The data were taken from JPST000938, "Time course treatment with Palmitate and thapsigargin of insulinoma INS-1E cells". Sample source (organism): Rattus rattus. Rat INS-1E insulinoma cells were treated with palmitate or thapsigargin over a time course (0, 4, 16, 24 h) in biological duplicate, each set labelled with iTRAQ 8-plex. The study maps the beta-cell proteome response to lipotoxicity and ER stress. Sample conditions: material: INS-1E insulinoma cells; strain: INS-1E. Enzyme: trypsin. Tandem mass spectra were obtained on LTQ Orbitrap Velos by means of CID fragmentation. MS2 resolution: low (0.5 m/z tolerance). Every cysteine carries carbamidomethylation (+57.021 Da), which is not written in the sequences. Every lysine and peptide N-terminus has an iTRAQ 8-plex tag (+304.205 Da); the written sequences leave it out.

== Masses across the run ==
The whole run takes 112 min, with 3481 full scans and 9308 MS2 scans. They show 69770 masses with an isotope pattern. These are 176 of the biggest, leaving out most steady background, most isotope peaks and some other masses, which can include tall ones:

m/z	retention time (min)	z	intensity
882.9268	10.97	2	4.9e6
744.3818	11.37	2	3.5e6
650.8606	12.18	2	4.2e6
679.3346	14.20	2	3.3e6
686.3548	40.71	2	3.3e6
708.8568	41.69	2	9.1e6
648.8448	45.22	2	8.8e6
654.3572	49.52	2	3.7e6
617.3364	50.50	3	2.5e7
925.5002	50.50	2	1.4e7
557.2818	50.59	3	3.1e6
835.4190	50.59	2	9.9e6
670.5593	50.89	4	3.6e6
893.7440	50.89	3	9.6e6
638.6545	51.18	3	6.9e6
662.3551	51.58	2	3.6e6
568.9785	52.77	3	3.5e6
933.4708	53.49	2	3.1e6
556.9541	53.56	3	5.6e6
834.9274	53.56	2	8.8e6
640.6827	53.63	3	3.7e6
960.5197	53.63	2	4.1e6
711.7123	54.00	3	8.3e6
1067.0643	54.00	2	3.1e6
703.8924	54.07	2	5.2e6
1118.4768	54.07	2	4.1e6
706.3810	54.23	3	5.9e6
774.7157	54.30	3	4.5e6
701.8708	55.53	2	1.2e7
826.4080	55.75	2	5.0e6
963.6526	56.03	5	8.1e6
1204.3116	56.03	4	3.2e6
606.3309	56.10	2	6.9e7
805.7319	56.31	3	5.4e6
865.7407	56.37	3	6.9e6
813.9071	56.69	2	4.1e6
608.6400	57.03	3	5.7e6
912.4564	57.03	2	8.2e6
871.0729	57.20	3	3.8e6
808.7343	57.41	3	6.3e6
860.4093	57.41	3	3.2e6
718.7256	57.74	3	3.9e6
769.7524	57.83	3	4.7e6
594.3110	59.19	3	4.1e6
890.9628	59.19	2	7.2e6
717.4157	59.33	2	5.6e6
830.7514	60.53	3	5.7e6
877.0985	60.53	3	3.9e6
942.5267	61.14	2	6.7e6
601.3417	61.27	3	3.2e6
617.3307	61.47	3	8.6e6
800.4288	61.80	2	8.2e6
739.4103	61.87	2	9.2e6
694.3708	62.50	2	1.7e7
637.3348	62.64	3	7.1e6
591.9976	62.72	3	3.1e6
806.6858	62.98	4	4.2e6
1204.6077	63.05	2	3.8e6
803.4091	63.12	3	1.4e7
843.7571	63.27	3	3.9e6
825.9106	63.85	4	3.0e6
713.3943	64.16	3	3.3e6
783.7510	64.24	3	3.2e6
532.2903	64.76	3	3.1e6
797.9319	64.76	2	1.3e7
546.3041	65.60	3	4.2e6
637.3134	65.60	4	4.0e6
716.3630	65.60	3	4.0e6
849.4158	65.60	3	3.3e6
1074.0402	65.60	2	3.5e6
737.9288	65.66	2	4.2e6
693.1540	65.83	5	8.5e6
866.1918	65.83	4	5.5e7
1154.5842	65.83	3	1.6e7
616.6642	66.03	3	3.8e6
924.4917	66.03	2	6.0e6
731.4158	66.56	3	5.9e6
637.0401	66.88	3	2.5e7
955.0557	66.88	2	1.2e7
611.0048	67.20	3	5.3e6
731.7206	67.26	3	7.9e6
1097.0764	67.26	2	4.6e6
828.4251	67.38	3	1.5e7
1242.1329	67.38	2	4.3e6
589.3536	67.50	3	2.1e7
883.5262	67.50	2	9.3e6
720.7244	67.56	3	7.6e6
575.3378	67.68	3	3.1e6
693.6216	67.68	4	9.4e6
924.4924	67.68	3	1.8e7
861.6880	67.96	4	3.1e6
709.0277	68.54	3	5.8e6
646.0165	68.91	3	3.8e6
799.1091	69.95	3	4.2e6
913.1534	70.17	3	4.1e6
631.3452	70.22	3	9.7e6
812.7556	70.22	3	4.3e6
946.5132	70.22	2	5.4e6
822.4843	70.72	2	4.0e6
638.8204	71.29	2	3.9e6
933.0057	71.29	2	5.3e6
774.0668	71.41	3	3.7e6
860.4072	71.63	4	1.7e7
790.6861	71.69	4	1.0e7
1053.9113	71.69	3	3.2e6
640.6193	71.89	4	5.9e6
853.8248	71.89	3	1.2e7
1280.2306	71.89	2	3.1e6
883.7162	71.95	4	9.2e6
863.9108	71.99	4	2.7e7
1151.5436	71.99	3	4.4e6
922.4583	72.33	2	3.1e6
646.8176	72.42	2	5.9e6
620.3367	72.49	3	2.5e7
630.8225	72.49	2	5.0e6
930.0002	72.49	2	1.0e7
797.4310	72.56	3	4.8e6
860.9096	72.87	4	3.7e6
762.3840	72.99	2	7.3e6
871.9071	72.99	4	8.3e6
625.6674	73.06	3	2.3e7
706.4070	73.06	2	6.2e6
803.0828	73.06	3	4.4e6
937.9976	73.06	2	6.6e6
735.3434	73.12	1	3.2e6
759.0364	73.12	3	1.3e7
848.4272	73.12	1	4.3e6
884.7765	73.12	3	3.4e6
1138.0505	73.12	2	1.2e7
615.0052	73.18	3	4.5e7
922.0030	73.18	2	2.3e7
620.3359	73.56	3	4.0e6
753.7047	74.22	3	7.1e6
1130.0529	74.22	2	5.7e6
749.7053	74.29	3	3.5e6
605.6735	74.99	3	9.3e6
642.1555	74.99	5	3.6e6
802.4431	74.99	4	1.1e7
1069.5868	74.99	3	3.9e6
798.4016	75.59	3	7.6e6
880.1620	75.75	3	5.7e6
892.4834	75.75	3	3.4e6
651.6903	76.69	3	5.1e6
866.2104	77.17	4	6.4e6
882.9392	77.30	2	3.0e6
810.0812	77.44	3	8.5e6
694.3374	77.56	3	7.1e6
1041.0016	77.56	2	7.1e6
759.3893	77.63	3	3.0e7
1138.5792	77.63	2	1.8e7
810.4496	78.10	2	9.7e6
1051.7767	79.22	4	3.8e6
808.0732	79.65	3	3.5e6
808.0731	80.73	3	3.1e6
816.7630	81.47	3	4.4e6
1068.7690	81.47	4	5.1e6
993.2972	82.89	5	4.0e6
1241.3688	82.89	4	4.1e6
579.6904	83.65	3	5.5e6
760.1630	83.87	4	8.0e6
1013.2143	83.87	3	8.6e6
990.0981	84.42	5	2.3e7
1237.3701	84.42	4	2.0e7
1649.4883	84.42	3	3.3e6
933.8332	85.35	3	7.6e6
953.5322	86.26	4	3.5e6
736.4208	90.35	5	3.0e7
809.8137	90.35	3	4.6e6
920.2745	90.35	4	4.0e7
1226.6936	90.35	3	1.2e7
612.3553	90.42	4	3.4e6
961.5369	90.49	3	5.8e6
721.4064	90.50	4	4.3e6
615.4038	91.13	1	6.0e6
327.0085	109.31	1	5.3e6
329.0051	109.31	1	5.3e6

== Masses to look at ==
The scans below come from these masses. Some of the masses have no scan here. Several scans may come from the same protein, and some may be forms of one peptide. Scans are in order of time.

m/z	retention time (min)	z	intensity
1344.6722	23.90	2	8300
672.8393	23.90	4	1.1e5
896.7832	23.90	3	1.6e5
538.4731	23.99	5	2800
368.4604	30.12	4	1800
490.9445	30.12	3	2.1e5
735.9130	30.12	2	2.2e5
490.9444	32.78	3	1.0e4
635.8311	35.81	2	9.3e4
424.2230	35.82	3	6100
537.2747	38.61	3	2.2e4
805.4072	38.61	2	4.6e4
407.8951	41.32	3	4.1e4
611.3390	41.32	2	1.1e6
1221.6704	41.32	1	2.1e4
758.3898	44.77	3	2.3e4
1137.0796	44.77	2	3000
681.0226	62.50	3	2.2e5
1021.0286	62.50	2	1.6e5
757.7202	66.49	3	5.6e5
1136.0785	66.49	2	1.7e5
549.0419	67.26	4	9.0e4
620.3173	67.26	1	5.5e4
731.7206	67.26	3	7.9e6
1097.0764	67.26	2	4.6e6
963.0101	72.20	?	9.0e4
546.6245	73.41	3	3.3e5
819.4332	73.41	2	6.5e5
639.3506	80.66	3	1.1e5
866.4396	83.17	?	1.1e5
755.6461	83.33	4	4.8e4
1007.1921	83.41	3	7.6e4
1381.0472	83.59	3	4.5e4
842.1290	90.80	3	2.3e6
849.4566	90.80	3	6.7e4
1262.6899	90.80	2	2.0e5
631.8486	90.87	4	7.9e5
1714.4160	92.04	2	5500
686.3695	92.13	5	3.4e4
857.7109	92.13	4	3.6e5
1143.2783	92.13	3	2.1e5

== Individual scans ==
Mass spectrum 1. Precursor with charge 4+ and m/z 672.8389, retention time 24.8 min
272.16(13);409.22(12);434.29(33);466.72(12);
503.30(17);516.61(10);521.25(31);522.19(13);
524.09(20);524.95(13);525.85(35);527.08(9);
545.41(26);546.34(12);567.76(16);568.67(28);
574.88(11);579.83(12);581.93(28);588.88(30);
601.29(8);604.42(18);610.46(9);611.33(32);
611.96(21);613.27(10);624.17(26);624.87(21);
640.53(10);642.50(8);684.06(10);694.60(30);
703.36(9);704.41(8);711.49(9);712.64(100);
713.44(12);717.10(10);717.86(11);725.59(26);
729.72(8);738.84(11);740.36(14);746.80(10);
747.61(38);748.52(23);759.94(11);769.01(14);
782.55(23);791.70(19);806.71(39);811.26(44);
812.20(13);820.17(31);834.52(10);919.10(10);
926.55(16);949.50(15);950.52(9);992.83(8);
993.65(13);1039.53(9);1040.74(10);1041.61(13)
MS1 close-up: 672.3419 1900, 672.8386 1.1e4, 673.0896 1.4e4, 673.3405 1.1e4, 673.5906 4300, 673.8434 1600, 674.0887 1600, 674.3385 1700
Assignments: [(272.16, "y(2)"), (611.33, "y(8)(2+)"), (712.64, "y(10)(2+)"), (791.70, "y(12)(2+)"), (820.17, "y(13)(2+)"), (434.29, "b(1)"), (521.25, "b(2)"), (834.52, "b(5)"), (949.50, "b(6)"), (525.85, "b(7)(2+)"), (684.06, "b(11)(2+)"), (503.30, "b(2)-18"), (747.61, "b(4) or y(11)(2+)"), (522.19, "b(2) M+1"), (950.52, "b(6) M+1")]
Interpretation: ESPESDTGSATTSSDDIKPR, probability 99%

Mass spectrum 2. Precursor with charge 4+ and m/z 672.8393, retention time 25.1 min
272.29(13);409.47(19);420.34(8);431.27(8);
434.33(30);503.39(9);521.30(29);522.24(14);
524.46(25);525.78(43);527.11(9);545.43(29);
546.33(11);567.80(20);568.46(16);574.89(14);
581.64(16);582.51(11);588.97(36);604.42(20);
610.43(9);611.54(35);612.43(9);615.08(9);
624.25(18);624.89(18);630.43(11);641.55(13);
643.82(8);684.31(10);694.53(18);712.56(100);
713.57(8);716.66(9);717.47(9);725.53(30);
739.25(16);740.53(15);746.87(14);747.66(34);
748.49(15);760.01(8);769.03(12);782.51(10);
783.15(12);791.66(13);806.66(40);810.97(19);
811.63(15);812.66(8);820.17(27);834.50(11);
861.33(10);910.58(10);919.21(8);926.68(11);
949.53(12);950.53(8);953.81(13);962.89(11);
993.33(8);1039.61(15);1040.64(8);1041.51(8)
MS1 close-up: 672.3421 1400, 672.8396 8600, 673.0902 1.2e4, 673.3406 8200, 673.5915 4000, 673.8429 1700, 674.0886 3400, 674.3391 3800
The same precursor as scan 1 and at about the same time. Shared peaks include that scan's b(5), b(6), b(7)(2+), y(2), y(8)(2+), y(10)(2+), y(12)(2+) and y(13)(2+).
Assignments: [(272.29, "y(2)"), (611.54, "y(8)(2+)"), (712.56, "y(10)(2+)"), (791.66, "y(12)(2+)"), (820.17, "y(13)(2+)"), (434.33, "b(1)"), (521.30, "b(2)"), (834.50, "b(5)"), (949.53, "b(6)"), (525.78, "b(7)(2+)"), (993.33, "b(17)(2+)"), (919.21, "y(15)-18(2+)"), (503.39, "b(2)-18"), (725.53, "b(12)-18(2+)"), (747.66, "b(4) or y(11)(2+)"), (950.53, "b(6) M+1")]
Interpretation: ESPESDTGSATTSSDDIKPR, probability 99%

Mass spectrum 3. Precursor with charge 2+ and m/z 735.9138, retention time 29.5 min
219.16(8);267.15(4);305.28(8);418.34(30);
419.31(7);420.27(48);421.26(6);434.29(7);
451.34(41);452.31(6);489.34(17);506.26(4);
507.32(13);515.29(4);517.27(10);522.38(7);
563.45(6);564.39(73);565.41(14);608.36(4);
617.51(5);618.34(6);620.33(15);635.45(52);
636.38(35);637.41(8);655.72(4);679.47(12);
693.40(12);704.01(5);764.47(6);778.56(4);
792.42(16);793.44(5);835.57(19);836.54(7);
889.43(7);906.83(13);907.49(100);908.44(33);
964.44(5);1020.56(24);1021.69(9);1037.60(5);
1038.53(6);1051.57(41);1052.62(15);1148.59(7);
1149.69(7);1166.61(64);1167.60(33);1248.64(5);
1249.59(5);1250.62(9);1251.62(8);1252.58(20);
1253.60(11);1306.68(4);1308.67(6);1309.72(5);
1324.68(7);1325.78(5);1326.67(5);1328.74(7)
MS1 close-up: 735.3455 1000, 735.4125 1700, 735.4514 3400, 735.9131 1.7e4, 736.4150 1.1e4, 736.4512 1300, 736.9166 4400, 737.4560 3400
Assignments: [(451.34, "y(1)"), (564.39, "y(2)"), (679.47, "y(3)"), (778.56, "y(4)"), (835.57, "y(5)"), (418.34, "y(5)(2+)"), (1051.57, "y(7)"), (420.27, "b(1)"), (507.32, "b(2)"), (693.40, "b(4)"), (792.42, "b(5)"), (907.49, "b(6)"), (1020.56, "b(7)"), (434.29, "y(1)-17"), (517.27, "y(7)-18(2+)"), (489.34, "b(2)-18"), (618.34, "b(3)-18"), (889.43, "b(6)-18"), (608.36, "a(3)"), (764.47, "a(5)"), (421.26, "b(1) M+1"), (452.31, "y(1) M+1"), (565.41, "y(2) M+1"), (793.44, "b(5) M+1"), (836.54, "y(5) M+1"), (908.44, "b(6) M+1"), (1021.69, "b(7) M+1"), (1052.62, "y(7) M+1")]
Interpretation: DSEGVDIK, probability 99%

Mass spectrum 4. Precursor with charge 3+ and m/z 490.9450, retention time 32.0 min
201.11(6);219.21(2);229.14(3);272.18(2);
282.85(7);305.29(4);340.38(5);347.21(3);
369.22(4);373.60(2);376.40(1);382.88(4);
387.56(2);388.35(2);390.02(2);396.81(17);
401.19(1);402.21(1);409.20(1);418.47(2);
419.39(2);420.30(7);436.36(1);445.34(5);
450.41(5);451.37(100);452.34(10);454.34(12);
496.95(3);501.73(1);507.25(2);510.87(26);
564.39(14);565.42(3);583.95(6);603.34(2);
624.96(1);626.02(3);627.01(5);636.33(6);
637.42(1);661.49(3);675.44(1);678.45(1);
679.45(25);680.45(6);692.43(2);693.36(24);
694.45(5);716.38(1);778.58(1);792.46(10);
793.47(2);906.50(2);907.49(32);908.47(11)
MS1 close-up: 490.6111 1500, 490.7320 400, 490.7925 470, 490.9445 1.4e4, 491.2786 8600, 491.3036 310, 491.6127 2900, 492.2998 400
The same neutral mass as scan 3, at another charge, but 2 min later. The peaks in common include that scan's b(4), b(5), b(6), y(1), y(2), y(3), y(4) and y(5)(2+).
Assignments: [(451.37, "y(1)"), (564.39, "y(2)"), (282.85, "y(2)(2+)"), (679.45, "y(3)"), (340.38, "y(3)(2+)"), (778.58, "y(4)"), (418.47, "y(5)(2+)"), (420.30, "b(1)"), (507.25, "b(2)"), (636.33, "b(3)"), (693.36, "b(4)"), (347.21, "b(4)(2+)"), (792.46, "b(5)"), (396.81, "b(5)(2+)"), (907.49, "b(6)"), (454.34, "b(6)(2+)"), (510.87, "b(7)(2+)"), (661.49, "y(3)-18"), (445.34, "b(6)-18(2+)"), (452.34, "y(1) M+1"), (565.42, "y(2) M+1"), (637.42, "b(3) M+1"), (680.45, "y(3) M+1"), (694.45, "b(4) M+1"), (793.47, "b(5) M+1"), (908.47, "b(6) M+1")]
Interpretation: DSEGVDIK, probability 99%

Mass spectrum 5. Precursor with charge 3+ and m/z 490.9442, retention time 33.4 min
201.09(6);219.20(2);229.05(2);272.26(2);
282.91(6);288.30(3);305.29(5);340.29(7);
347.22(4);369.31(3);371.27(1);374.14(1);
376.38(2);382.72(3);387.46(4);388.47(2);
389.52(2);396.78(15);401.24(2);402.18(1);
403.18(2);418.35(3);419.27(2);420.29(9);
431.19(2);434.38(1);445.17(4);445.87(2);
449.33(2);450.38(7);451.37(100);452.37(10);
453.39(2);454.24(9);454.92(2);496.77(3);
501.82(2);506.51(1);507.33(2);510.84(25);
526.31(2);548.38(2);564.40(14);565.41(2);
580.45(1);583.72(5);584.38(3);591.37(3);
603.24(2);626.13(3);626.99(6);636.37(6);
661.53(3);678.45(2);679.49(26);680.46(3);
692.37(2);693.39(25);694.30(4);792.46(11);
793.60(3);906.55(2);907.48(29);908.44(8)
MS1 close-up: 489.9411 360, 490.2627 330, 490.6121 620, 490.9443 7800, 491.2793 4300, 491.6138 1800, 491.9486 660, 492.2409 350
Same neutral mass as scan 3, at another charge, but 4 min later. The peaks in common include that scan's b(1), b(4), b(5), b(6), y(1), y(2), y(3) and y(5)(2+).
Assignments: [(451.37, "y(1)"), (564.40, "y(2)"), (679.49, "y(3)"), (340.29, "y(3)(2+)"), (418.35, "y(5)(2+)"), (420.29, "b(1)"), (636.37, "b(3)"), (693.39, "b(4)"), (347.22, "b(4)(2+)"), (792.46, "b(5)"), (396.78, "b(5)(2+)"), (907.48, "b(6)"), (454.24, "b(6)(2+)"), (510.84, "b(7)(2+)"), (661.53, "y(3)-18"), (452.37, "y(1) M+1"), (565.41, "y(2) M+1"), (680.46, "y(3) M+1"), (694.30, "b(4) M+1"), (793.60, "b(5) M+1"), (908.44, "b(6) M+1")]
Interpretation: DSEGVDIK, probability 99%

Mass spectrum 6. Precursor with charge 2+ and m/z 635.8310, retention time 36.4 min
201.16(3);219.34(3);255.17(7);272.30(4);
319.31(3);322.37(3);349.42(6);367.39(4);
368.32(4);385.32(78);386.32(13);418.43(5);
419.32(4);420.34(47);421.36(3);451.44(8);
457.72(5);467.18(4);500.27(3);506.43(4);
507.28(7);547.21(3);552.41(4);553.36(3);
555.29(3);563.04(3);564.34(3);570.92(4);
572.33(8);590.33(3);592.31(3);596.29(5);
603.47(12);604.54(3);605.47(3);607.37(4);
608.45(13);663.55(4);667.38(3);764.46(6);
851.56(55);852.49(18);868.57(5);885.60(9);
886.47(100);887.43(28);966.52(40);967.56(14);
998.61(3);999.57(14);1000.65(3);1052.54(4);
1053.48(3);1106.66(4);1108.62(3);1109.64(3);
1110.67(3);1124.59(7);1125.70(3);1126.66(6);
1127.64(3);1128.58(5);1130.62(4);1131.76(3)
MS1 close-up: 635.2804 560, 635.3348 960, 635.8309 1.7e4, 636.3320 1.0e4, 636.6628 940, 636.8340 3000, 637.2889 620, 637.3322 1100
Assignments: [(272.30, "y(2)"), (385.32, "y(3)"), (500.27, "y(4)"), (663.55, "y(5)"), (764.46, "y(6)"), (851.56, "y(7)"), (420.34, "b(1)"), (507.28, "b(2)"), (608.45, "b(3)"), (886.47, "b(5)"), (999.57, "b(6)"), (255.17, "y(2)-17"), (367.39, "y(3)-18"), (590.33, "b(3)-18"), (386.32, "y(3) M+1"), (421.36, "b(1) M+1"), (852.49, "y(7) M+1"), (887.43, "b(5) M+1"), (1000.65, "b(6) M+1")]
Interpretation: DSTYDLPR, probability 99%

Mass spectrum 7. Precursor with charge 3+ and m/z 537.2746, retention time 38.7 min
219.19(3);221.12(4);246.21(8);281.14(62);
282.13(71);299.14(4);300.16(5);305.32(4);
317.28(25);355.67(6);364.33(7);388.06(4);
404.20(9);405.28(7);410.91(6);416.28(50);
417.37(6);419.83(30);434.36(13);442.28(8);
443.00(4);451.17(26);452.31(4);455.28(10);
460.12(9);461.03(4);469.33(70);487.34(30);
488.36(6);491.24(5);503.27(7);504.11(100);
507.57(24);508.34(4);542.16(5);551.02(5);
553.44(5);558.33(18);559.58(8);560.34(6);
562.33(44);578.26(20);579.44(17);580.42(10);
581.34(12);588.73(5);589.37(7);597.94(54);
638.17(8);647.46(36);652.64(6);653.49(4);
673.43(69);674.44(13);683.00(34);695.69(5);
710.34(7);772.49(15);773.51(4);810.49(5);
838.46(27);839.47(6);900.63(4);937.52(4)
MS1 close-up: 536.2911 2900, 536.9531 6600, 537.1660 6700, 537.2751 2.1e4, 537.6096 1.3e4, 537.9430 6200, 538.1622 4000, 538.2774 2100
Assignments: [(246.21, "y(2)"), (317.28, "y(3)"), (416.28, "y(4)"), (487.34, "y(5)"), (558.33, "y(6)"), (673.43, "y(7)"), (772.49, "y(8)"), (900.63, "y(9)"), (451.17, "y(9)(2+)"), (434.36, "b(1)"), (581.34, "b(2)"), (710.34, "b(3)"), (838.46, "b(4)"), (937.52, "b(5)"), (562.33, "b(7)(2+)"), (597.94, "b(8)(2+)"), (647.46, "b(9)(2+)"), (683.00, "b(10)(2+)"), (469.33, "y(5)-18"), (810.49, "a(4)"), (417.37, "y(4) M+1"), (488.36, "y(5) M+1"), (674.44, "y(7) M+1"), (773.51, "y(8) M+1"), (839.47, "b(4) M+1")]
Interpretation: EM(+15.99)EQVDAAVAAR, probability 99%

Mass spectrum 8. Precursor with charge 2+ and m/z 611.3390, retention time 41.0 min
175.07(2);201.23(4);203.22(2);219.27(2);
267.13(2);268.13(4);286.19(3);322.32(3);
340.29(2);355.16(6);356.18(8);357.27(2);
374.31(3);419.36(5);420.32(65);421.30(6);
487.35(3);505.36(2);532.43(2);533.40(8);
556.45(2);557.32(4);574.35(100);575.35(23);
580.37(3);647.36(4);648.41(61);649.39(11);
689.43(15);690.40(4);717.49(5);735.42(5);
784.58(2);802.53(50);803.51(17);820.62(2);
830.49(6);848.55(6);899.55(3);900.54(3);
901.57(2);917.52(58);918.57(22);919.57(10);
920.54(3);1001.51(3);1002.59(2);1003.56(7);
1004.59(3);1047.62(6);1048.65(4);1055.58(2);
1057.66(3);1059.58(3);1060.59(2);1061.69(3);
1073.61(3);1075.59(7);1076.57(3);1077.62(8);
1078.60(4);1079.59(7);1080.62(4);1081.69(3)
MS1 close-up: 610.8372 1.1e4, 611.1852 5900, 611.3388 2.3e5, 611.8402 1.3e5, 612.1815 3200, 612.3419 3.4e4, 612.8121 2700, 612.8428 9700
Assignments: [(175.07, "y(1)"), (374.31, "y(3)"), (487.35, "y(4)"), (574.35, "y(5)"), (689.43, "y(6)"), (802.53, "y(7)"), (420.32, "b(1)"), (533.40, "b(2)"), (648.41, "b(3)"), (735.42, "b(4)"), (848.55, "b(5)"), (919.57, "b(6)"), (1047.62, "b(7)"), (286.19, "y(2)-17"), (356.18, "y(3)-18"), (556.45, "y(5)-18"), (557.32, "y(5)-17"), (784.58, "y(7)-18"), (717.49, "b(4)-18"), (830.49, "b(5)-18"), (901.57, "b(6)-18"), (505.36, "a(2)"), (421.30, "b(1) M+1"), (575.35, "y(5) M+1"), (649.39, "b(3) M+1"), (690.40, "y(6) M+1"), (803.51, "y(7) M+1"), (920.54, "b(6) M+1"), (1048.65, "b(7) M+1")]
Interpretation: DIDSLAQR, probability 99%

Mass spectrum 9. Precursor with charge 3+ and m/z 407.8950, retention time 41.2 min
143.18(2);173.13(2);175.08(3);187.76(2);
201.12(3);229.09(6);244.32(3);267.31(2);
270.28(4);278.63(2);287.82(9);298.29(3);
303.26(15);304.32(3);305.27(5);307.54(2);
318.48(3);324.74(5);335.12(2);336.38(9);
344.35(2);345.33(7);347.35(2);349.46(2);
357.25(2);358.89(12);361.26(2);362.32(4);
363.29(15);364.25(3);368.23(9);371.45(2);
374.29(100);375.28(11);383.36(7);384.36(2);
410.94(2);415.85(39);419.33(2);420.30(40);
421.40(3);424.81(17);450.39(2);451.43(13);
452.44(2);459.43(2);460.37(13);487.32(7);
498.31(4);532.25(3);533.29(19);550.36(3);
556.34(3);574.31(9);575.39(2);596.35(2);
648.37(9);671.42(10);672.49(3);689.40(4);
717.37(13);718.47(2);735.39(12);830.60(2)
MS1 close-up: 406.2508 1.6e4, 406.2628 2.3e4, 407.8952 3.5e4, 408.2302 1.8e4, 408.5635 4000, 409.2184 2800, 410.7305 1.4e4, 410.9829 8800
Same neutral mass as scan 8, in a different charge state and at about the same time. The peaks in common include that scan's b(2), b(3), b(4), y(1), y(3), y(4), y(5) and y(6).
Assignments: [(175.08, "y(1)"), (303.26, "y(2)"), (374.29, "y(3)"), (487.32, "y(4)"), (244.32, "y(4)(2+)"), (574.31, "y(5)"), (287.82, "y(5)(2+)"), (689.40, "y(6)"), (345.33, "y(6)(2+)"), (420.30, "b(1)"), (533.29, "b(2)"), (648.37, "b(3)"), (735.39, "b(4)"), (368.23, "b(4)(2+)"), (424.81, "b(5)(2+)"), (460.37, "b(6)(2+)"), (556.34, "y(5)-18"), (336.38, "y(6)-18(2+)"), (717.37, "b(4)-18"), (415.85, "b(5)-18(2+)"), (451.43, "b(6)-18(2+)"), (375.28, "y(3) M+1"), (421.40, "b(1) M+1"), (575.39, "y(5) M+1"), (718.47, "b(4)-18 M+1")]
Interpretation: DIDSLAQR, probability 99%

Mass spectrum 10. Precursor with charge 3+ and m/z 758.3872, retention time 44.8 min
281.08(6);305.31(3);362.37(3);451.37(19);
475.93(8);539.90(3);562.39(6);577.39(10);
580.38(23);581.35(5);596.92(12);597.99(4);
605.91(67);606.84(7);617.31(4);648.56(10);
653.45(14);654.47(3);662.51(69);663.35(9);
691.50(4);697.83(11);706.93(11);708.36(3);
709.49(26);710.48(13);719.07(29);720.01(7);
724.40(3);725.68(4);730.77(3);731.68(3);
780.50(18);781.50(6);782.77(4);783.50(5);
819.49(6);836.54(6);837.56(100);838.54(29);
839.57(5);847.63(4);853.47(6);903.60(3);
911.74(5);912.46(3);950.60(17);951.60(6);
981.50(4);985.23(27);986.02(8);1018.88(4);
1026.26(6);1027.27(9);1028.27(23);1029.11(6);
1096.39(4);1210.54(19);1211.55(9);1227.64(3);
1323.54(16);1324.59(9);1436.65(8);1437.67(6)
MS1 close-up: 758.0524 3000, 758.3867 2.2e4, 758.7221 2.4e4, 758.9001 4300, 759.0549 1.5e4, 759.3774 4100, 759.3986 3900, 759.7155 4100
Assignments: [(451.37, "y(1)"), (580.38, "y(2)"), (709.49, "y(3)"), (780.50, "y(4)"), (837.56, "y(5)"), (950.60, "y(6)"), (475.93, "y(6)(2+)"), (362.37, "b(1)"), (724.40, "b(5)"), (853.47, "b(6)"), (981.50, "b(7)"), (1096.39, "b(8)"), (577.39, "b(9)(2+)"), (1210.54, "b(10)"), (605.91, "b(10)(2+)"), (1323.54, "b(11)"), (662.51, "b(11)(2+)"), (1436.65, "b(12)"), (719.07, "b(12)(2+)"), (847.63, "b(15)(2+)"), (562.39, "y(2)-18"), (691.50, "y(3)-18"), (819.49, "y(5)-18"), (539.90, "b(8)-18(2+)"), (596.92, "b(10)-18(2+)"), (653.45, "b(4) or b(11)-18(2+)"), (581.35, "y(2) M+1"), (710.48, "y(3) M+1"), (781.50, "y(4) M+1"), (838.54, "y(5) M+1"), (951.60, "y(6) M+1"), (1211.55, "b(10) M+1"), (1324.59, "b(11) M+1"), (1437.67, "b(12) M+1")]
Interpretation: GSGM(+15.99)AEQDGGLIGAEEK, probability 99%

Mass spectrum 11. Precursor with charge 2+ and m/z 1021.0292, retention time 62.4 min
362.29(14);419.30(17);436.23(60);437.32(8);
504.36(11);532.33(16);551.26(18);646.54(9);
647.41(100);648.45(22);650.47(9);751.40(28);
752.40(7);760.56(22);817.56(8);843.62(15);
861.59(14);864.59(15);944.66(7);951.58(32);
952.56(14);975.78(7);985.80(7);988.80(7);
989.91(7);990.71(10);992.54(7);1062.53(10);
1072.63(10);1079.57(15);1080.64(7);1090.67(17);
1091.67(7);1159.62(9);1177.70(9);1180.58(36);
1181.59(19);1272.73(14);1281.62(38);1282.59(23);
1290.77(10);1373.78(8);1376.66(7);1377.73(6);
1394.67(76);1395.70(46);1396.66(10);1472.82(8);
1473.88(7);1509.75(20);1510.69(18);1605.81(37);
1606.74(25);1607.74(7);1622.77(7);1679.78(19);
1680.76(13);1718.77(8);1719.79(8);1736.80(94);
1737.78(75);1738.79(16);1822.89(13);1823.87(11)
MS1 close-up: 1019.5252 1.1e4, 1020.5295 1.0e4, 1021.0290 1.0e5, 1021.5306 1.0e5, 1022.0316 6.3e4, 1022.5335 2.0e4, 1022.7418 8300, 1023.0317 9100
Assignments: [(436.23, "y(3)"), (551.26, "y(4)"), (650.47, "y(5)"), (751.40, "y(6)"), (864.59, "y(7)"), (951.58, "y(8)"), (1079.57, "y(9)"), (1180.58, "y(10)"), (1281.62, "y(11)"), (1394.67, "y(12)"), (1509.75, "y(13)"), (1622.77, "y(14)"), (1679.78, "y(15)"), (362.29, "b(1)"), (419.30, "b(2)"), (532.33, "b(3)"), (647.41, "b(4)"), (760.56, "b(5)"), (861.59, "b(6)"), (1090.67, "b(8)"), (1177.70, "b(9)"), (1290.77, "b(10)"), (1605.81, "b(13)"), (1062.53, "y(9)-17"), (1376.66, "y(12)-18"), (843.62, "b(6)-18"), (944.66, "b(7)-18"), (1072.63, "b(8)-18"), (1159.62, "b(9)-18"), (1272.73, "b(10)-18"), (1373.78, "b(11)-18"), (1472.82, "b(12)-18"), (504.36, "a(3)"), (437.32, "y(3) M+1"), (648.45, "b(4) M+1"), (752.40, "y(6) M+1"), (952.56, "y(8) M+1"), (1080.64, "y(9) M+1"), (1091.67, "b(8) M+1"), (1181.59, "y(10) M+1"), (1282.59, "y(11) M+1"), (1395.70, "y(12) M+1"), (1510.69, "y(13) M+1"), (1606.74, "b(13) M+1"), (1680.76, "y(15) M+1")]
Interpretation: GGLDLTTQSLTVDTCR, probability 99%

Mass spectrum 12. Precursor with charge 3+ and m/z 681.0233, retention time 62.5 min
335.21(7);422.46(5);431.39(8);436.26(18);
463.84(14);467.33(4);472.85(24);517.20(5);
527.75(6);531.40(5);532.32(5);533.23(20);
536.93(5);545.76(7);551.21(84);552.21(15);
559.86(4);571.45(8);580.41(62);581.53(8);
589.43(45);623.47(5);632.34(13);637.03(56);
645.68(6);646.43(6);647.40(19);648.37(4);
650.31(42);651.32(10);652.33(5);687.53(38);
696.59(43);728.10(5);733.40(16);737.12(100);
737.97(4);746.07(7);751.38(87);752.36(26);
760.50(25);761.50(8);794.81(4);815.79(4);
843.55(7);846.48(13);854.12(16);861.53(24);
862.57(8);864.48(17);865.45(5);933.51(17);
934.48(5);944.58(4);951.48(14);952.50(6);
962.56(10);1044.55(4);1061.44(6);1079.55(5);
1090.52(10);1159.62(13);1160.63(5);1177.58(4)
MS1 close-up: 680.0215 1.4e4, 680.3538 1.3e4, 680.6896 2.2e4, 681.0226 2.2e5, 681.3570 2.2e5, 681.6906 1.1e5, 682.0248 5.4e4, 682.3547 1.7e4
Same neutral mass as scan 11, in a different charge state and at about the same time. The peaks in common include that scan's b(9), y(3), y(4), y(5), y(6), y(7), y(8) and y(9).
Assignments: [(335.21, "y(2)"), (436.26, "y(3)"), (551.21, "y(4)"), (650.31, "y(5)"), (751.38, "y(6)"), (864.48, "y(7)"), (951.48, "y(8)"), (1079.55, "y(9)"), (647.40, "b(4)"), (760.50, "b(5)"), (861.53, "b(6)"), (431.39, "b(6)(2+)"), (962.56, "b(7)"), (1090.52, "b(8)"), (1177.58, "b(9)"), (589.43, "b(9)(2+)"), (696.59, "b(11)(2+)"), (746.07, "b(12)(2+)"), (854.12, "b(14)(2+)"), (533.23, "y(4)-18"), (733.40, "y(6)-18"), (846.48, "y(7)-18"), (933.51, "y(8)-18"), (843.55, "b(6)-18"), (944.58, "b(7)-18"), (536.93, "b(8)-18(2+)"), (1159.62, "b(9)-18"), (580.41, "b(9)-18(2+)"), (637.03, "b(10)-18(2+)"), (687.53, "b(11)-18(2+)"), (737.12, "b(12)-18(2+)"), (632.34, "y(5)-18 or y(11)-18(2+)"), (552.21, "y(4) M+1"), (648.37, "b(4) M+1"), (651.32, "y(5) M+1"), (752.36, "y(6) M+1"), (761.50, "b(5) M+1"), (862.57, "b(6) M+1"), (865.45, "y(7) M+1"), (934.48, "y(8)-18 M+1"), (952.50, "y(8) M+1")]
Interpretation: GGLDLTTQSLTVDTCR, probability 99%

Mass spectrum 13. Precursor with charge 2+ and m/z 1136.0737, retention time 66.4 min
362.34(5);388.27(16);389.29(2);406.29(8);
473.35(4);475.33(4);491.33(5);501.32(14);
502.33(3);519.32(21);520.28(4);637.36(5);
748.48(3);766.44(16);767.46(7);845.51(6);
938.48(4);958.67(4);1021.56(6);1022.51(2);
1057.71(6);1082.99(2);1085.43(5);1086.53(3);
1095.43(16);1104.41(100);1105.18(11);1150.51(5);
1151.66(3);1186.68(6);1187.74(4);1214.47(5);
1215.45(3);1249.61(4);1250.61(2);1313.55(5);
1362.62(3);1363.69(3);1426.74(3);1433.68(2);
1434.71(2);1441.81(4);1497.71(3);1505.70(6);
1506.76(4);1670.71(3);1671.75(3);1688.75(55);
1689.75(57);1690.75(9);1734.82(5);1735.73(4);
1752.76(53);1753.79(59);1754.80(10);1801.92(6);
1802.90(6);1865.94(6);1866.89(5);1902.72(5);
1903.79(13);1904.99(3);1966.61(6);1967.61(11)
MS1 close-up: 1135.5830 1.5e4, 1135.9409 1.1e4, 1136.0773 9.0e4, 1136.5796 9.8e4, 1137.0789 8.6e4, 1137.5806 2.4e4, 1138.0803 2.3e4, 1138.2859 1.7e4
Assignments: [(637.36, "y(5)"), (766.44, "y(6)"), (938.48, "y(8)"), (1085.43, "y(9)"), (1214.47, "y(10)"), (1313.55, "y(11)"), (1426.74, "y(12)"), (1497.71, "y(13)"), (1752.76, "y(16)"), (1865.94, "y(17)"), (406.29, "b(1)"), (519.32, "b(2)"), (845.51, "b(6)"), (958.67, "b(7)"), (1057.71, "b(8)"), (1186.68, "b(9)"), (1505.70, "b(12)"), (748.48, "y(6)-18"), (1734.82, "y(16)-18"), (501.32, "b(2)-18"), (491.33, "a(2)"), (520.28, "b(2) M+1"), (767.46, "y(6) M+1"), (1086.53, "y(9) M+1"), (1187.74, "b(9) M+1"), (1215.45, "y(10) M+1"), (1506.76, "b(12) M+1"), (1753.79, "y(16) M+1"), (1866.89, "y(17) M+1")]
Interpretation: TIPGTALVEM(+15.99)GDEYAVER, probability 99%

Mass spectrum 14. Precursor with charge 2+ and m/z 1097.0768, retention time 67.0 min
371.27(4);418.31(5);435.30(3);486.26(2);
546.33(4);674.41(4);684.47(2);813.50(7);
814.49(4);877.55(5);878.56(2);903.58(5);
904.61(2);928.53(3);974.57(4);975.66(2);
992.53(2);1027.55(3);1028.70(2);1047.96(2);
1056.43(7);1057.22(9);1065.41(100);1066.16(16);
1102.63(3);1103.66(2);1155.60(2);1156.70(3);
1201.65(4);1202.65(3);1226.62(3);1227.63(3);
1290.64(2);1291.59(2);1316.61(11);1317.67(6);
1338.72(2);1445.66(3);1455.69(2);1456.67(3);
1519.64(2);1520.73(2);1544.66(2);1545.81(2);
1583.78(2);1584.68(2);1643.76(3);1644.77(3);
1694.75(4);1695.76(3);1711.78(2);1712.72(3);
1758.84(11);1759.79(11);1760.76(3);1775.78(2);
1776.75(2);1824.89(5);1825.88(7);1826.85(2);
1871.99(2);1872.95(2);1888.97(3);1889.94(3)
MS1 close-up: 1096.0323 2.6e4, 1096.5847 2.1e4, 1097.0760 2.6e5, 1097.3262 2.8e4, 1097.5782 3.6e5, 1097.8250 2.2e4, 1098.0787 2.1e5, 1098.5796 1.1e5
Assignments: [(435.30, "y(3)"), (877.55, "y(7)"), (992.53, "y(8)"), (1290.64, "y(11)"), (418.31, "b(1)"), (546.33, "b(2)"), (674.41, "b(3)"), (903.58, "b(5)"), (974.57, "b(6)"), (1102.63, "b(7)"), (1316.61, "b(9)"), (1445.66, "b(10)"), (1643.76, "b(12)"), (1871.99, "b(14)"), (1758.84, "b(13) or y(15)-17"), (878.56, "y(7) M+1"), (904.61, "b(5) M+1"), (975.66, "b(6) M+1"), (1103.66, "b(7) M+1"), (1291.59, "y(11) M+1"), (1317.67, "b(9) M+1"), (1644.77, "b(12) M+1"), (1872.95, "b(14) M+1")]
Interpretation: LQQTQAQVDEVVDIM(+15.99)R, probability 99%

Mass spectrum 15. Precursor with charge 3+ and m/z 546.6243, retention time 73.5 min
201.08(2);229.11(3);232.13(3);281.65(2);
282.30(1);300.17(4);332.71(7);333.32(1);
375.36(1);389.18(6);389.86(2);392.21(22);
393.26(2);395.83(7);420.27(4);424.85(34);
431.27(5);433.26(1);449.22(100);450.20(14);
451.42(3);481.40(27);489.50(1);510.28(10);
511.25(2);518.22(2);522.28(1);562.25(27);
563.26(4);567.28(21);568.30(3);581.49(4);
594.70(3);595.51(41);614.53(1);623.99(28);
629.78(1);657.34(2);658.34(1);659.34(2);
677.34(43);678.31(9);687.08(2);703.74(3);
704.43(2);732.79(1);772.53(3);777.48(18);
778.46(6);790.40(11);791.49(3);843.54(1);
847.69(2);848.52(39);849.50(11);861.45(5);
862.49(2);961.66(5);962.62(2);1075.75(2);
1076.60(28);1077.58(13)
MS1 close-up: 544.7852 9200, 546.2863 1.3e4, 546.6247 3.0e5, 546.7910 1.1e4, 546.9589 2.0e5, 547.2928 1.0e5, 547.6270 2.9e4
Assignments: [(232.13, "y(2)"), (392.21, "y(3)"), (449.22, "y(4)"), (562.25, "y(5)"), (677.34, "y(6)"), (790.40, "y(7)"), (395.83, "y(7)(2+)"), (861.45, "y(8)"), (420.27, "b(1)"), (567.28, "b(2)"), (777.48, "b(4)"), (848.52, "b(5)"), (424.85, "b(5)(2+)"), (961.66, "b(6)"), (481.40, "b(6)(2+)"), (1076.60, "b(7)"), (595.51, "b(8)(2+)"), (623.99, "b(9)(2+)"), (659.34, "y(6)-18"), (393.26, "y(3) M+1"), (450.20, "y(4) M+1"), (563.26, "y(5) M+1"), (568.30, "b(2) M+1"), (678.31, "y(6) M+1"), (778.46, "b(4) M+1"), (791.49, "y(7) M+1"), (849.50, "b(5) M+1"), (862.49, "y(8) M+1"), (962.62, "b(6) M+1"), (1077.58, "b(7) M+1")]
Interpretation: DFPLALDIGCGR, probability 99%

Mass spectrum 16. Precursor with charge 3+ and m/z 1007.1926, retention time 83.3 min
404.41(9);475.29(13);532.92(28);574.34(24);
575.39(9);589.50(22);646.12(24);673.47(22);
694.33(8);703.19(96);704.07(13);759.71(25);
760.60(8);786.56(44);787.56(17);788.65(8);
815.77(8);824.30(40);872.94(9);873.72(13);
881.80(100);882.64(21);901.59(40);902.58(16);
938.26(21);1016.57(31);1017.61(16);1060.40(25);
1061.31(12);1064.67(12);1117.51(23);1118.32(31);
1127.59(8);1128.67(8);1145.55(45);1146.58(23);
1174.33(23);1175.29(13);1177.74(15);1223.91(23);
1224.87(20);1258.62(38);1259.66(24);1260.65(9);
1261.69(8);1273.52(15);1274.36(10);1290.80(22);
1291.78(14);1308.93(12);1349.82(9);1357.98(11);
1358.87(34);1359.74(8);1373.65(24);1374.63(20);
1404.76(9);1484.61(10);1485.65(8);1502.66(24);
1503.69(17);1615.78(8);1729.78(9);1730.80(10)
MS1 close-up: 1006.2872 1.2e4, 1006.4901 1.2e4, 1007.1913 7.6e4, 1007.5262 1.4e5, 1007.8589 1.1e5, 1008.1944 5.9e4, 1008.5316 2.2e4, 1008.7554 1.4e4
Assignments: [(475.29, "y(4)"), (574.34, "y(5)"), (673.47, "y(6)"), (786.56, "y(7)"), (901.59, "y(8)"), (1016.57, "y(9)"), (1145.55, "y(10)"), (1258.62, "y(11)"), (1373.65, "y(12)"), (1502.66, "y(13)"), (1615.78, "y(14)"), (1729.78, "y(15)"), (1308.93, "y(22)(2+)"), (404.41, "b(1)"), (1064.67, "b(6)"), (532.92, "b(6)(2+)"), (1177.74, "b(7)"), (589.50, "b(7)(2+)"), (1290.80, "b(8)"), (646.12, "b(8)(2+)"), (1404.76, "b(9)"), (703.19, "b(9)(2+)"), (759.71, "b(10)(2+)"), (824.30, "b(11)(2+)"), (881.80, "b(12)(2+)"), (938.26, "b(13)(2+)"), (1060.40, "b(15)(2+)"), (1117.51, "b(16)(2+)"), (1174.33, "b(17)(2+)"), (1223.91, "b(18)(2+)"), (1273.52, "b(19)(2+)"), (1358.87, "b(21)(2+)"), (1127.59, "y(10)-18"), (1349.82, "b(21)-18(2+)"), (575.39, "y(5) M+1"), (787.56, "y(7) M+1"), (902.58, "y(8) M+1"), (1017.61, "y(9) M+1"), (1146.58, "y(10) M+1"), (1259.66, "y(11) M+1"), (1291.78, "b(8) M+1"), (1374.63, "y(12) M+1"), (1503.69, "y(13) M+1"), (1730.80, "y(15) M+1")]
Interpretation: VNNRFELINIEDLEDDLVVNGER, probability 99%

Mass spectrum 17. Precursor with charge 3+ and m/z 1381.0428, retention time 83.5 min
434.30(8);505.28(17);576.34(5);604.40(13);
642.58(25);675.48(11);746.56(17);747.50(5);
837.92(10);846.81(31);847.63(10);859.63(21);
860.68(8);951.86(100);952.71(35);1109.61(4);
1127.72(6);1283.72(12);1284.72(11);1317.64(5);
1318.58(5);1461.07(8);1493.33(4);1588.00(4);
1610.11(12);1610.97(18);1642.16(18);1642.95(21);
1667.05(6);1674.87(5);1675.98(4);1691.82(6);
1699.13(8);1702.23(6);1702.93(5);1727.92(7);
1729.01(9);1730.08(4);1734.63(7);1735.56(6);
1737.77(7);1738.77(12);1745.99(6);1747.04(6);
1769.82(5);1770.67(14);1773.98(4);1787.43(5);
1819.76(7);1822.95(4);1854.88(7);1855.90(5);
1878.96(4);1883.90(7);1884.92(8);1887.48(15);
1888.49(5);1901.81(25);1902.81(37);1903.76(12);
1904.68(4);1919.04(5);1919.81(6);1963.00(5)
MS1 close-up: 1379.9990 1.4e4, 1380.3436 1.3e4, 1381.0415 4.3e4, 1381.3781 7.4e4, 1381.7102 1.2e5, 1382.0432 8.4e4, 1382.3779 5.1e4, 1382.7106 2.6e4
Assignments: [(1283.72, "y(10)"), (642.58, "y(10)(2+)"), (1691.82, "y(14)"), (951.86, "y(16)(2+)"), (1642.16, "y(29)(2+)"), (434.30, "b(1)"), (505.28, "b(2)"), (604.40, "b(3)"), (675.48, "b(4)"), (746.56, "b(5)"), (859.63, "b(6)"), (1588.00, "b(13)"), (1773.98, "b(15)"), (576.34, "a(3)"), (1745.99, "a(15)"), (747.50, "b(5) M+1"), (860.68, "b(6) M+1"), (1284.72, "y(10) M+1")]
Interpretation: EAVAALPSDVTTQSVM(+15.99)GFDPLPPVDTIYSYVRPER, probability 90%

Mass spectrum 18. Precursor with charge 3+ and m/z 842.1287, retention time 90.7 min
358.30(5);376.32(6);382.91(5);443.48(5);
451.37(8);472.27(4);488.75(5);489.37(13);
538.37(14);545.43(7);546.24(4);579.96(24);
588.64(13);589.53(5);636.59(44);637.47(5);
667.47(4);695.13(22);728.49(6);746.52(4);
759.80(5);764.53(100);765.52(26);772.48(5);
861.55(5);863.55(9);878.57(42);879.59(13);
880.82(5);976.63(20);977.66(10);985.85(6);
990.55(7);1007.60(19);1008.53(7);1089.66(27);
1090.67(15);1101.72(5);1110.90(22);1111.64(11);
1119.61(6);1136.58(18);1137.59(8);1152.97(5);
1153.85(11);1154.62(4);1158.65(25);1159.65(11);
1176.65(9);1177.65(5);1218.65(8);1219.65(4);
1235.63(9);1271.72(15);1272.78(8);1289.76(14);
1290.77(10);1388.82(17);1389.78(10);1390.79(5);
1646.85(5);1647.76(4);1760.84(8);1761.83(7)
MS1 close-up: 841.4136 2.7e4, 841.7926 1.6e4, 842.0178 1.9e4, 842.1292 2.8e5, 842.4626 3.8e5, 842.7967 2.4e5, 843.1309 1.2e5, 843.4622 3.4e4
Assignments: [(451.37, "y(1)"), (538.37, "y(2)"), (667.47, "y(3)"), (764.53, "y(4)"), (382.91, "y(4)(2+)"), (878.57, "y(5)"), (1007.60, "y(6)"), (1136.58, "y(7)"), (1235.63, "y(8)"), (376.32, "b(1)"), (489.37, "b(2)"), (863.55, "b(5)"), (976.63, "b(6)"), (1089.66, "b(7)"), (1176.65, "b(8)"), (1289.76, "b(9)"), (1388.82, "b(10)"), (695.13, "b(10)(2+)"), (1646.85, "b(12)"), (1760.84, "b(13)"), (746.52, "y(4)-18"), (861.55, "y(5)-17"), (990.55, "y(6)-17"), (1119.61, "y(7)-17"), (1218.65, "y(8)-17"), (1158.65, "b(8)-18"), (579.96, "b(8)-18(2+)"), (1271.72, "b(9)-18"), (636.59, "b(9)-18(2+)"), (765.52, "y(4) M+1"), (879.59, "y(5) M+1"), (977.66, "b(6) M+1"), (1008.53, "y(6) M+1"), (1090.67, "b(7) M+1"), (1137.59, "y(7) M+1"), (1159.65, "b(8)-18 M+1"), (1177.65, "b(8) M+1"), (1219.65, "y(8)-17 M+1"), (1272.78, "b(9)-18 M+1"), (1290.77, "b(9) M+1"), (1389.78, "b(10) M+1"), (1647.76, "b(12) M+1"), (1761.83, "b(13) M+1")]
Interpretation: AIVDCIISIVEENPESK, probability 99%

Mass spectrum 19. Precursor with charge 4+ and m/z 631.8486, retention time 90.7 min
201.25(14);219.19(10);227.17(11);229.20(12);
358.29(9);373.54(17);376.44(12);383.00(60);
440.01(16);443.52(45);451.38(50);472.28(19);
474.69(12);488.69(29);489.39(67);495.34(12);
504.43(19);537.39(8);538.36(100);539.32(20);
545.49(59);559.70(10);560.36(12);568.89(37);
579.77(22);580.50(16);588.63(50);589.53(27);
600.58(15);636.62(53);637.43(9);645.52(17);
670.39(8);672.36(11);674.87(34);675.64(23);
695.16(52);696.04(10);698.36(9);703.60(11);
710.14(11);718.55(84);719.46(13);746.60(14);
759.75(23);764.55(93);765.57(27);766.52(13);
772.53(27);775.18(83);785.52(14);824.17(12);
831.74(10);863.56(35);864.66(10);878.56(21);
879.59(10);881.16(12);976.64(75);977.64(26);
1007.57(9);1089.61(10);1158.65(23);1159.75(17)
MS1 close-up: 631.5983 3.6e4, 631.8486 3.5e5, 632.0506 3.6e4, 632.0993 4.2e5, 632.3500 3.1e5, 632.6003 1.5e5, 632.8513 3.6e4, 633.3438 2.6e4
Same neutral mass as scan 18, in a different charge state and at about the same time. The peaks in common include scan 18's b(7), b(10)(2+), y(1), y(2), y(4), y(4)(2+), y(5) and y(6).
Assignments: [(451.38, "y(1)"), (538.36, "y(2)"), (764.55, "y(4)"), (383.00, "y(4)(2+)"), (878.56, "y(5)"), (440.01, "y(5)(2+)"), (1007.57, "y(6)"), (504.43, "y(6)(2+)"), (568.89, "y(7)(2+)"), (674.87, "y(9)(2+)"), (718.55, "y(10)(2+)"), (775.18, "y(11)(2+)"), (831.74, "y(12)(2+)"), (376.44, "b(1)"), (489.39, "b(2)"), (703.60, "b(4)"), (863.56, "b(5)"), (976.64, "b(6)"), (1089.61, "b(7)"), (645.52, "b(9)(2+)"), (695.16, "b(10)(2+)"), (759.75, "b(11)(2+)"), (824.17, "b(12)(2+)"), (881.16, "b(13)(2+)"), (636.62, "b(9)-18(2+)"), (588.63, "b(3) or b(8)(2+)"), (539.32, "y(2) M+1"), (765.57, "y(4) M+1"), (864.66, "b(5) M+1"), (879.59, "y(5) M+1"), (977.64, "b(6) M+1")]
Interpretation: AIVDCIISIVEENPESK, probability 99%

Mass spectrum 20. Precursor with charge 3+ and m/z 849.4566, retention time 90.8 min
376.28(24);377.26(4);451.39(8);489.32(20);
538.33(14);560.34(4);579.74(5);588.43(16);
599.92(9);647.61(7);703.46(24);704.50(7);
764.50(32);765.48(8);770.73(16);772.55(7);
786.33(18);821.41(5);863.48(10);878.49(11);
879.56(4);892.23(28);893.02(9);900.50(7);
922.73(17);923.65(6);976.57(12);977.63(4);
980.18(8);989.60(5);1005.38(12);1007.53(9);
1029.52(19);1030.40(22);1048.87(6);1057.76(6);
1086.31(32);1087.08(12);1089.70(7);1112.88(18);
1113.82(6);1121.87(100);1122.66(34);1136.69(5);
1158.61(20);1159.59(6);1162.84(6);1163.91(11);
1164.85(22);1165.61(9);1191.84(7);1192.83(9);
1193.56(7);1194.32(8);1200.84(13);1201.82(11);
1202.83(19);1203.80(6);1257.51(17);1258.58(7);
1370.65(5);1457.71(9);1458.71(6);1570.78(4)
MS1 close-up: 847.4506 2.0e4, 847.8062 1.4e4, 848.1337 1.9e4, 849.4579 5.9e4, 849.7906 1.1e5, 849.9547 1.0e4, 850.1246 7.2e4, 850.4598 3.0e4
Against scan 19, the neutral mass is about 21.98 Da heavier. The peaks in common include scan 19's b(5), b(6), b(7), y(1), y(2), y(4), y(5) and y(6). Shifted by that mass, divided by the ion's charge: scan 19's b(11)(2+) to 770.73, b(13)(2+) to 892.23, y(11)(2+) to 786.33.
Assignments: [(451.39, "y(1)"), (538.33, "y(2)"), (764.50, "y(4)"), (878.49, "y(5)"), (1007.53, "y(6)"), (1158.61, "y(7)"), (1257.51, "y(8)"), (1370.65, "y(9)"), (1457.71, "y(10)"), (1570.78, "y(11)"), (786.33, "y(11)(2+)"), (922.73, "y(13)(2+)"), (980.18, "y(14)(2+)"), (1029.52, "y(15)(2+)"), (1086.31, "y(16)(2+)"), (376.28, "b(1)"), (489.32, "b(2)"), (588.43, "b(3)"), (703.46, "b(4)"), (863.48, "b(5)"), (976.57, "b(6)"), (1089.70, "b(7)"), (770.73, "b(11)(2+)"), (892.23, "b(13)(2+)"), (1005.38, "b(15)(2+)"), (989.60, "y(6)-18"), (560.34, "a(3)"), (377.26, "b(1) M+1"), (704.50, "b(4) M+1"), (765.48, "y(4) M+1"), (879.56, "y(5) M+1"), (977.63, "b(6) M+1"), (1159.59, "y(7) M+1"), (1258.58, "y(8) M+1"), (1458.71, "y(10) M+1")]
Interpretation: AIVDCIISIVEENPESK + a sodium ion in place of a proton (+21.982 Da) (site open), probability 90%

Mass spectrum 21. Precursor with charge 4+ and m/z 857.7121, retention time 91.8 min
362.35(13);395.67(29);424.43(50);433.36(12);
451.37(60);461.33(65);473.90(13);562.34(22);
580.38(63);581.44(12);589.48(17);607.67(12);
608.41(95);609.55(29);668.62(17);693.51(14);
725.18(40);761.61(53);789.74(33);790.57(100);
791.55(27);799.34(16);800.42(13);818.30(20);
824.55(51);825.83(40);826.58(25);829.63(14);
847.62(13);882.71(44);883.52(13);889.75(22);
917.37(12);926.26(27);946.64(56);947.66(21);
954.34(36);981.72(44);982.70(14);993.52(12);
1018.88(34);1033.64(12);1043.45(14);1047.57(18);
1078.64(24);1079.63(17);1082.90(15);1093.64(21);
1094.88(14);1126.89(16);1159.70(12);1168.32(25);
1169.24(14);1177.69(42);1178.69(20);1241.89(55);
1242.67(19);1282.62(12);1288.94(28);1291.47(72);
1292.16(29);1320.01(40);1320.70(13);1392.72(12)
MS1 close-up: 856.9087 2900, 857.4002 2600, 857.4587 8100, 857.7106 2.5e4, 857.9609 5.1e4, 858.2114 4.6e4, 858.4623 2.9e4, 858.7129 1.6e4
Assignments: [(451.37, "y(1)"), (580.38, "y(2)"), (693.51, "y(3)"), (790.57, "y(4)"), (847.62, "y(5)"), (424.43, "y(5)(2+)"), (946.64, "y(6)"), (473.90, "y(6)(2+)"), (1093.64, "y(7)"), (668.62, "y(9)(2+)"), (725.18, "y(10)(2+)"), (789.74, "y(11)(2+)"), (889.75, "y(13)(2+)"), (954.34, "y(14)(2+)"), (1018.88, "y(15)(2+)"), (1082.90, "y(16)(2+)"), (1288.94, "y(20)(2+)"), (362.35, "b(1)"), (461.33, "b(2)"), (608.41, "b(3)"), (1078.64, "b(7)"), (1177.69, "b(8)"), (1392.72, "b(10)"), (761.61, "b(11)(2+)"), (825.83, "b(12)(2+)"), (882.71, "b(13)(2+)"), (926.26, "b(14)(2+)"), (1168.32, "b(18)(2+)"), (1241.89, "b(19)(2+)"), (1291.47, "b(20)(2+)"), (1320.01, "b(21)(2+)"), (562.34, "y(2)-18"), (1159.70, "b(8)-18"), (981.72, "b(15)-18(2+)"), (433.36, "a(2) or y(1)-18"), (581.44, "y(2) M+1"), (609.55, "b(3) M+1"), (791.55, "y(4) M+1"), (947.66, "y(6) M+1"), (1079.63, "b(7) M+1"), (1178.69, "b(8) M+1")]
Interpretation: GVFPFPEVSQEELSEINQFVGPLEK, probability 99%

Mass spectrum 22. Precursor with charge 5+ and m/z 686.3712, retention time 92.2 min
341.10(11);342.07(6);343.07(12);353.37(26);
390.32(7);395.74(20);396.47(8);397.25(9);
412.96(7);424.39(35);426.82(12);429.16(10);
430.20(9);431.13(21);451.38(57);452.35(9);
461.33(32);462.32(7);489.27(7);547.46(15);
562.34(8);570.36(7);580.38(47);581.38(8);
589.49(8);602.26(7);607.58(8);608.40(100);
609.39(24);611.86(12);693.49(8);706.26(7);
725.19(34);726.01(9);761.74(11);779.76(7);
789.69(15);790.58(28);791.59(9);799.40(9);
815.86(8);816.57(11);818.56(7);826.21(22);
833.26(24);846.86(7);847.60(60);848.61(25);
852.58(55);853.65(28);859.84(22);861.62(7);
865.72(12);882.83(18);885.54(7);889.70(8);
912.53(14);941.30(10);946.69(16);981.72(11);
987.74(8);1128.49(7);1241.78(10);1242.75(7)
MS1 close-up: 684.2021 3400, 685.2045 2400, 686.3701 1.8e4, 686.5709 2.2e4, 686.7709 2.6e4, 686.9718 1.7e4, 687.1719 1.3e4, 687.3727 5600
The same neutral mass as scan 21, at another charge and at about the same time. Shared peaks include that scan's y(3), y(4), y(5), y(5)(2+), y(6), y(10)(2+), y(11)(2+) and y(13)(2+).
Assignments: [(451.38, "y(1)"), (580.38, "y(2)"), (693.49, "y(3)"), (790.58, "y(4)"), (847.60, "y(5)"), (424.39, "y(5)(2+)"), (946.69, "y(6)"), (547.46, "y(7)(2+)"), (725.19, "y(10)(2+)"), (789.69, "y(11)(2+)"), (833.26, "y(12)(2+)"), (889.70, "y(13)(2+)"), (461.33, "b(2)"), (608.40, "b(3)"), (852.58, "b(5)"), (826.21, "b(12)(2+)"), (882.83, "b(13)(2+)"), (1241.78, "b(19)(2+)"), (562.34, "y(2)-18"), (981.72, "b(15)-18(2+)"), (452.35, "y(1) M+1"), (462.32, "b(2) M+1"), (581.38, "y(2) M+1"), (609.39, "b(3) M+1"), (791.59, "y(4) M+1"), (848.61, "y(5) M+1"), (853.65, "b(5) M+1")]
Interpretation: GVFPFPEVSQEELSEINQFVGPLEK, probability 99%

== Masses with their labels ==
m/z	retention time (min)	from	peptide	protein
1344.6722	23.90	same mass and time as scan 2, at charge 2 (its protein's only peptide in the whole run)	ESPESDTGSATTSSDDIKPR	Btbd8 (rests on one peptide)
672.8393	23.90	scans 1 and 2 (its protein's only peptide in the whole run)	ESPESDTGSATTSSDDIKPR	Btbd8 (rests on one peptide)
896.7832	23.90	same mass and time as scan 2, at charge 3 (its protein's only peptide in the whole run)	ESPESDTGSATTSSDDIKPR	Btbd8 (rests on one peptide)
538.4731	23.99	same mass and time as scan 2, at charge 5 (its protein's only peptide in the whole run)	ESPESDTGSATTSSDDIKPR	Btbd8 (rests on one peptide)
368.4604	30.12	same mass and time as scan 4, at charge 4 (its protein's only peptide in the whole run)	DSEGVDIK	Epb41l2 (rests on one peptide)
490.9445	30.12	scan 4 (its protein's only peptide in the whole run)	DSEGVDIK	Epb41l2 (rests on one peptide)
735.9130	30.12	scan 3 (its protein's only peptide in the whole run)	DSEGVDIK	Epb41l2 (rests on one peptide)
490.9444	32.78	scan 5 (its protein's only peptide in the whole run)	DSEGVDIK	Epb41l2 (rests on one peptide)
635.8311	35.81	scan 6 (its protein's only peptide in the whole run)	DSTYDLPR	Gab2 (rests on one peptide)
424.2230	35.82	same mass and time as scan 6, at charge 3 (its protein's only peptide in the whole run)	DSTYDLPR	Gab2 (rests on one peptide)
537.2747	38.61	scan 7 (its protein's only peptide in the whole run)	EM(+15.99)EQVDAAVAAR	Sgsm2 (rests on one peptide)
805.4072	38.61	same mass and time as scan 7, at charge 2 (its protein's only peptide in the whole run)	EM(+15.99)EQVDAAVAAR	Sgsm2 (rests on one peptide)
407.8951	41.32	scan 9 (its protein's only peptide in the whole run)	DIDSLAQR	Lman1 (rests on one peptide)
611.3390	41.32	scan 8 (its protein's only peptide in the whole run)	DIDSLAQR	Lman1 (rests on one peptide)
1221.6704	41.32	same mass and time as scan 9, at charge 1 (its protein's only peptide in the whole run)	DIDSLAQR	Lman1 (rests on one peptide)
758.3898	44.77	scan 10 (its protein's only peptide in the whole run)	GSGM(+15.99)AEQDGGLIGAEEK	Aplp2 (rests on one peptide)
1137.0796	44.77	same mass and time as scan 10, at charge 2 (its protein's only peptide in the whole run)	GSGM(+15.99)AEQDGGLIGAEEK	Aplp2 (rests on one peptide)
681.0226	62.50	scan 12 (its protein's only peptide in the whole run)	GGLDLTTQSLTVDTCR	Lrrc45 (rests on one peptide)
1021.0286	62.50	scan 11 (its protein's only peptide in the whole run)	GGLDLTTQSLTVDTCR	Lrrc45 (rests on one peptide)
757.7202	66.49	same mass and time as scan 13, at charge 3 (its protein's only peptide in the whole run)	TIPGTALVEM(+15.99)GDEYAVER	Hnrnpll (rests on one peptide)
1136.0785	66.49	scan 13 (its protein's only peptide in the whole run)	TIPGTALVEM(+15.99)GDEYAVER	Hnrnpll (rests on one peptide)
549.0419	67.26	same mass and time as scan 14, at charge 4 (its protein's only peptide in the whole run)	LQQTQAQVDEVVDIM(+15.99)R	Vamp2 (rests on one peptide)
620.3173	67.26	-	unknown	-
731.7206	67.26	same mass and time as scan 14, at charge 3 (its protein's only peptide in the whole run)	LQQTQAQVDEVVDIM(+15.99)R	Vamp2 (rests on one peptide)
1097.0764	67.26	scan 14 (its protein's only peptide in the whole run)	LQQTQAQVDEVVDIM(+15.99)R	Vamp2 (rests on one peptide)
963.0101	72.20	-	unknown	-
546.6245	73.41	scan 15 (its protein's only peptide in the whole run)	DFPLALDIGCGR	Ndufaf5 (rests on one peptide)
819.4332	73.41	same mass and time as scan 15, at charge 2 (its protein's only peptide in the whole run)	DFPLALDIGCGR	Ndufaf5 (rests on one peptide)
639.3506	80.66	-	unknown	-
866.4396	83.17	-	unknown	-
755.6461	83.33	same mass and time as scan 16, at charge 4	VNNRFELINIEDLEDDLVVNGER	Tcf25
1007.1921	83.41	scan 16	VNNRFELINIEDLEDDLVVNGER	Tcf25
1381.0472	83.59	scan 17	EAVAALPSDVTTQSVM(+15.99)GFDPLPPVDTIYSYVRPER	Tcf25
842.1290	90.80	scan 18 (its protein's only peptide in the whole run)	AIVDCIISIVEENPESK	Copg2 (rests on one peptide)
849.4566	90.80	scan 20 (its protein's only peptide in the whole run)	AIVDCIISIVEENPESK + a sodium ion in place of a proton (+21.982 Da) (site open)	Copg2 (rests on one peptide)
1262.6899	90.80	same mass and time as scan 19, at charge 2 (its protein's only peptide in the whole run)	AIVDCIISIVEENPESK	Copg2 (rests on one peptide)
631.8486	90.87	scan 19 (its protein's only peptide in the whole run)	AIVDCIISIVEENPESK	Copg2 (rests on one peptide)
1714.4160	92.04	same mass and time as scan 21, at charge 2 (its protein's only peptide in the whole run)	GVFPFPEVSQEELSEINQFVGPLEK	Acad9 (rests on one peptide)
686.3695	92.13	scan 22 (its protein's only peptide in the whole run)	GVFPFPEVSQEELSEINQFVGPLEK	Acad9 (rests on one peptide)
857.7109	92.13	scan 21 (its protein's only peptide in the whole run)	GVFPFPEVSQEELSEINQFVGPLEK	Acad9 (rests on one peptide)
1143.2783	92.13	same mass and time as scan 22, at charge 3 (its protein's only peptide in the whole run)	GVFPFPEVSQEELSEINQFVGPLEK	Acad9 (rests on one peptide)

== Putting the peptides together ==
- Scans 16 and 17: 2 peptides of Ribosome quality control complex subunit TCF25 (Tcf25, A0A8I6ASZ5, Rattus norvegicus). These scans cover residues 58-80 and 556-590 of its 666 residues.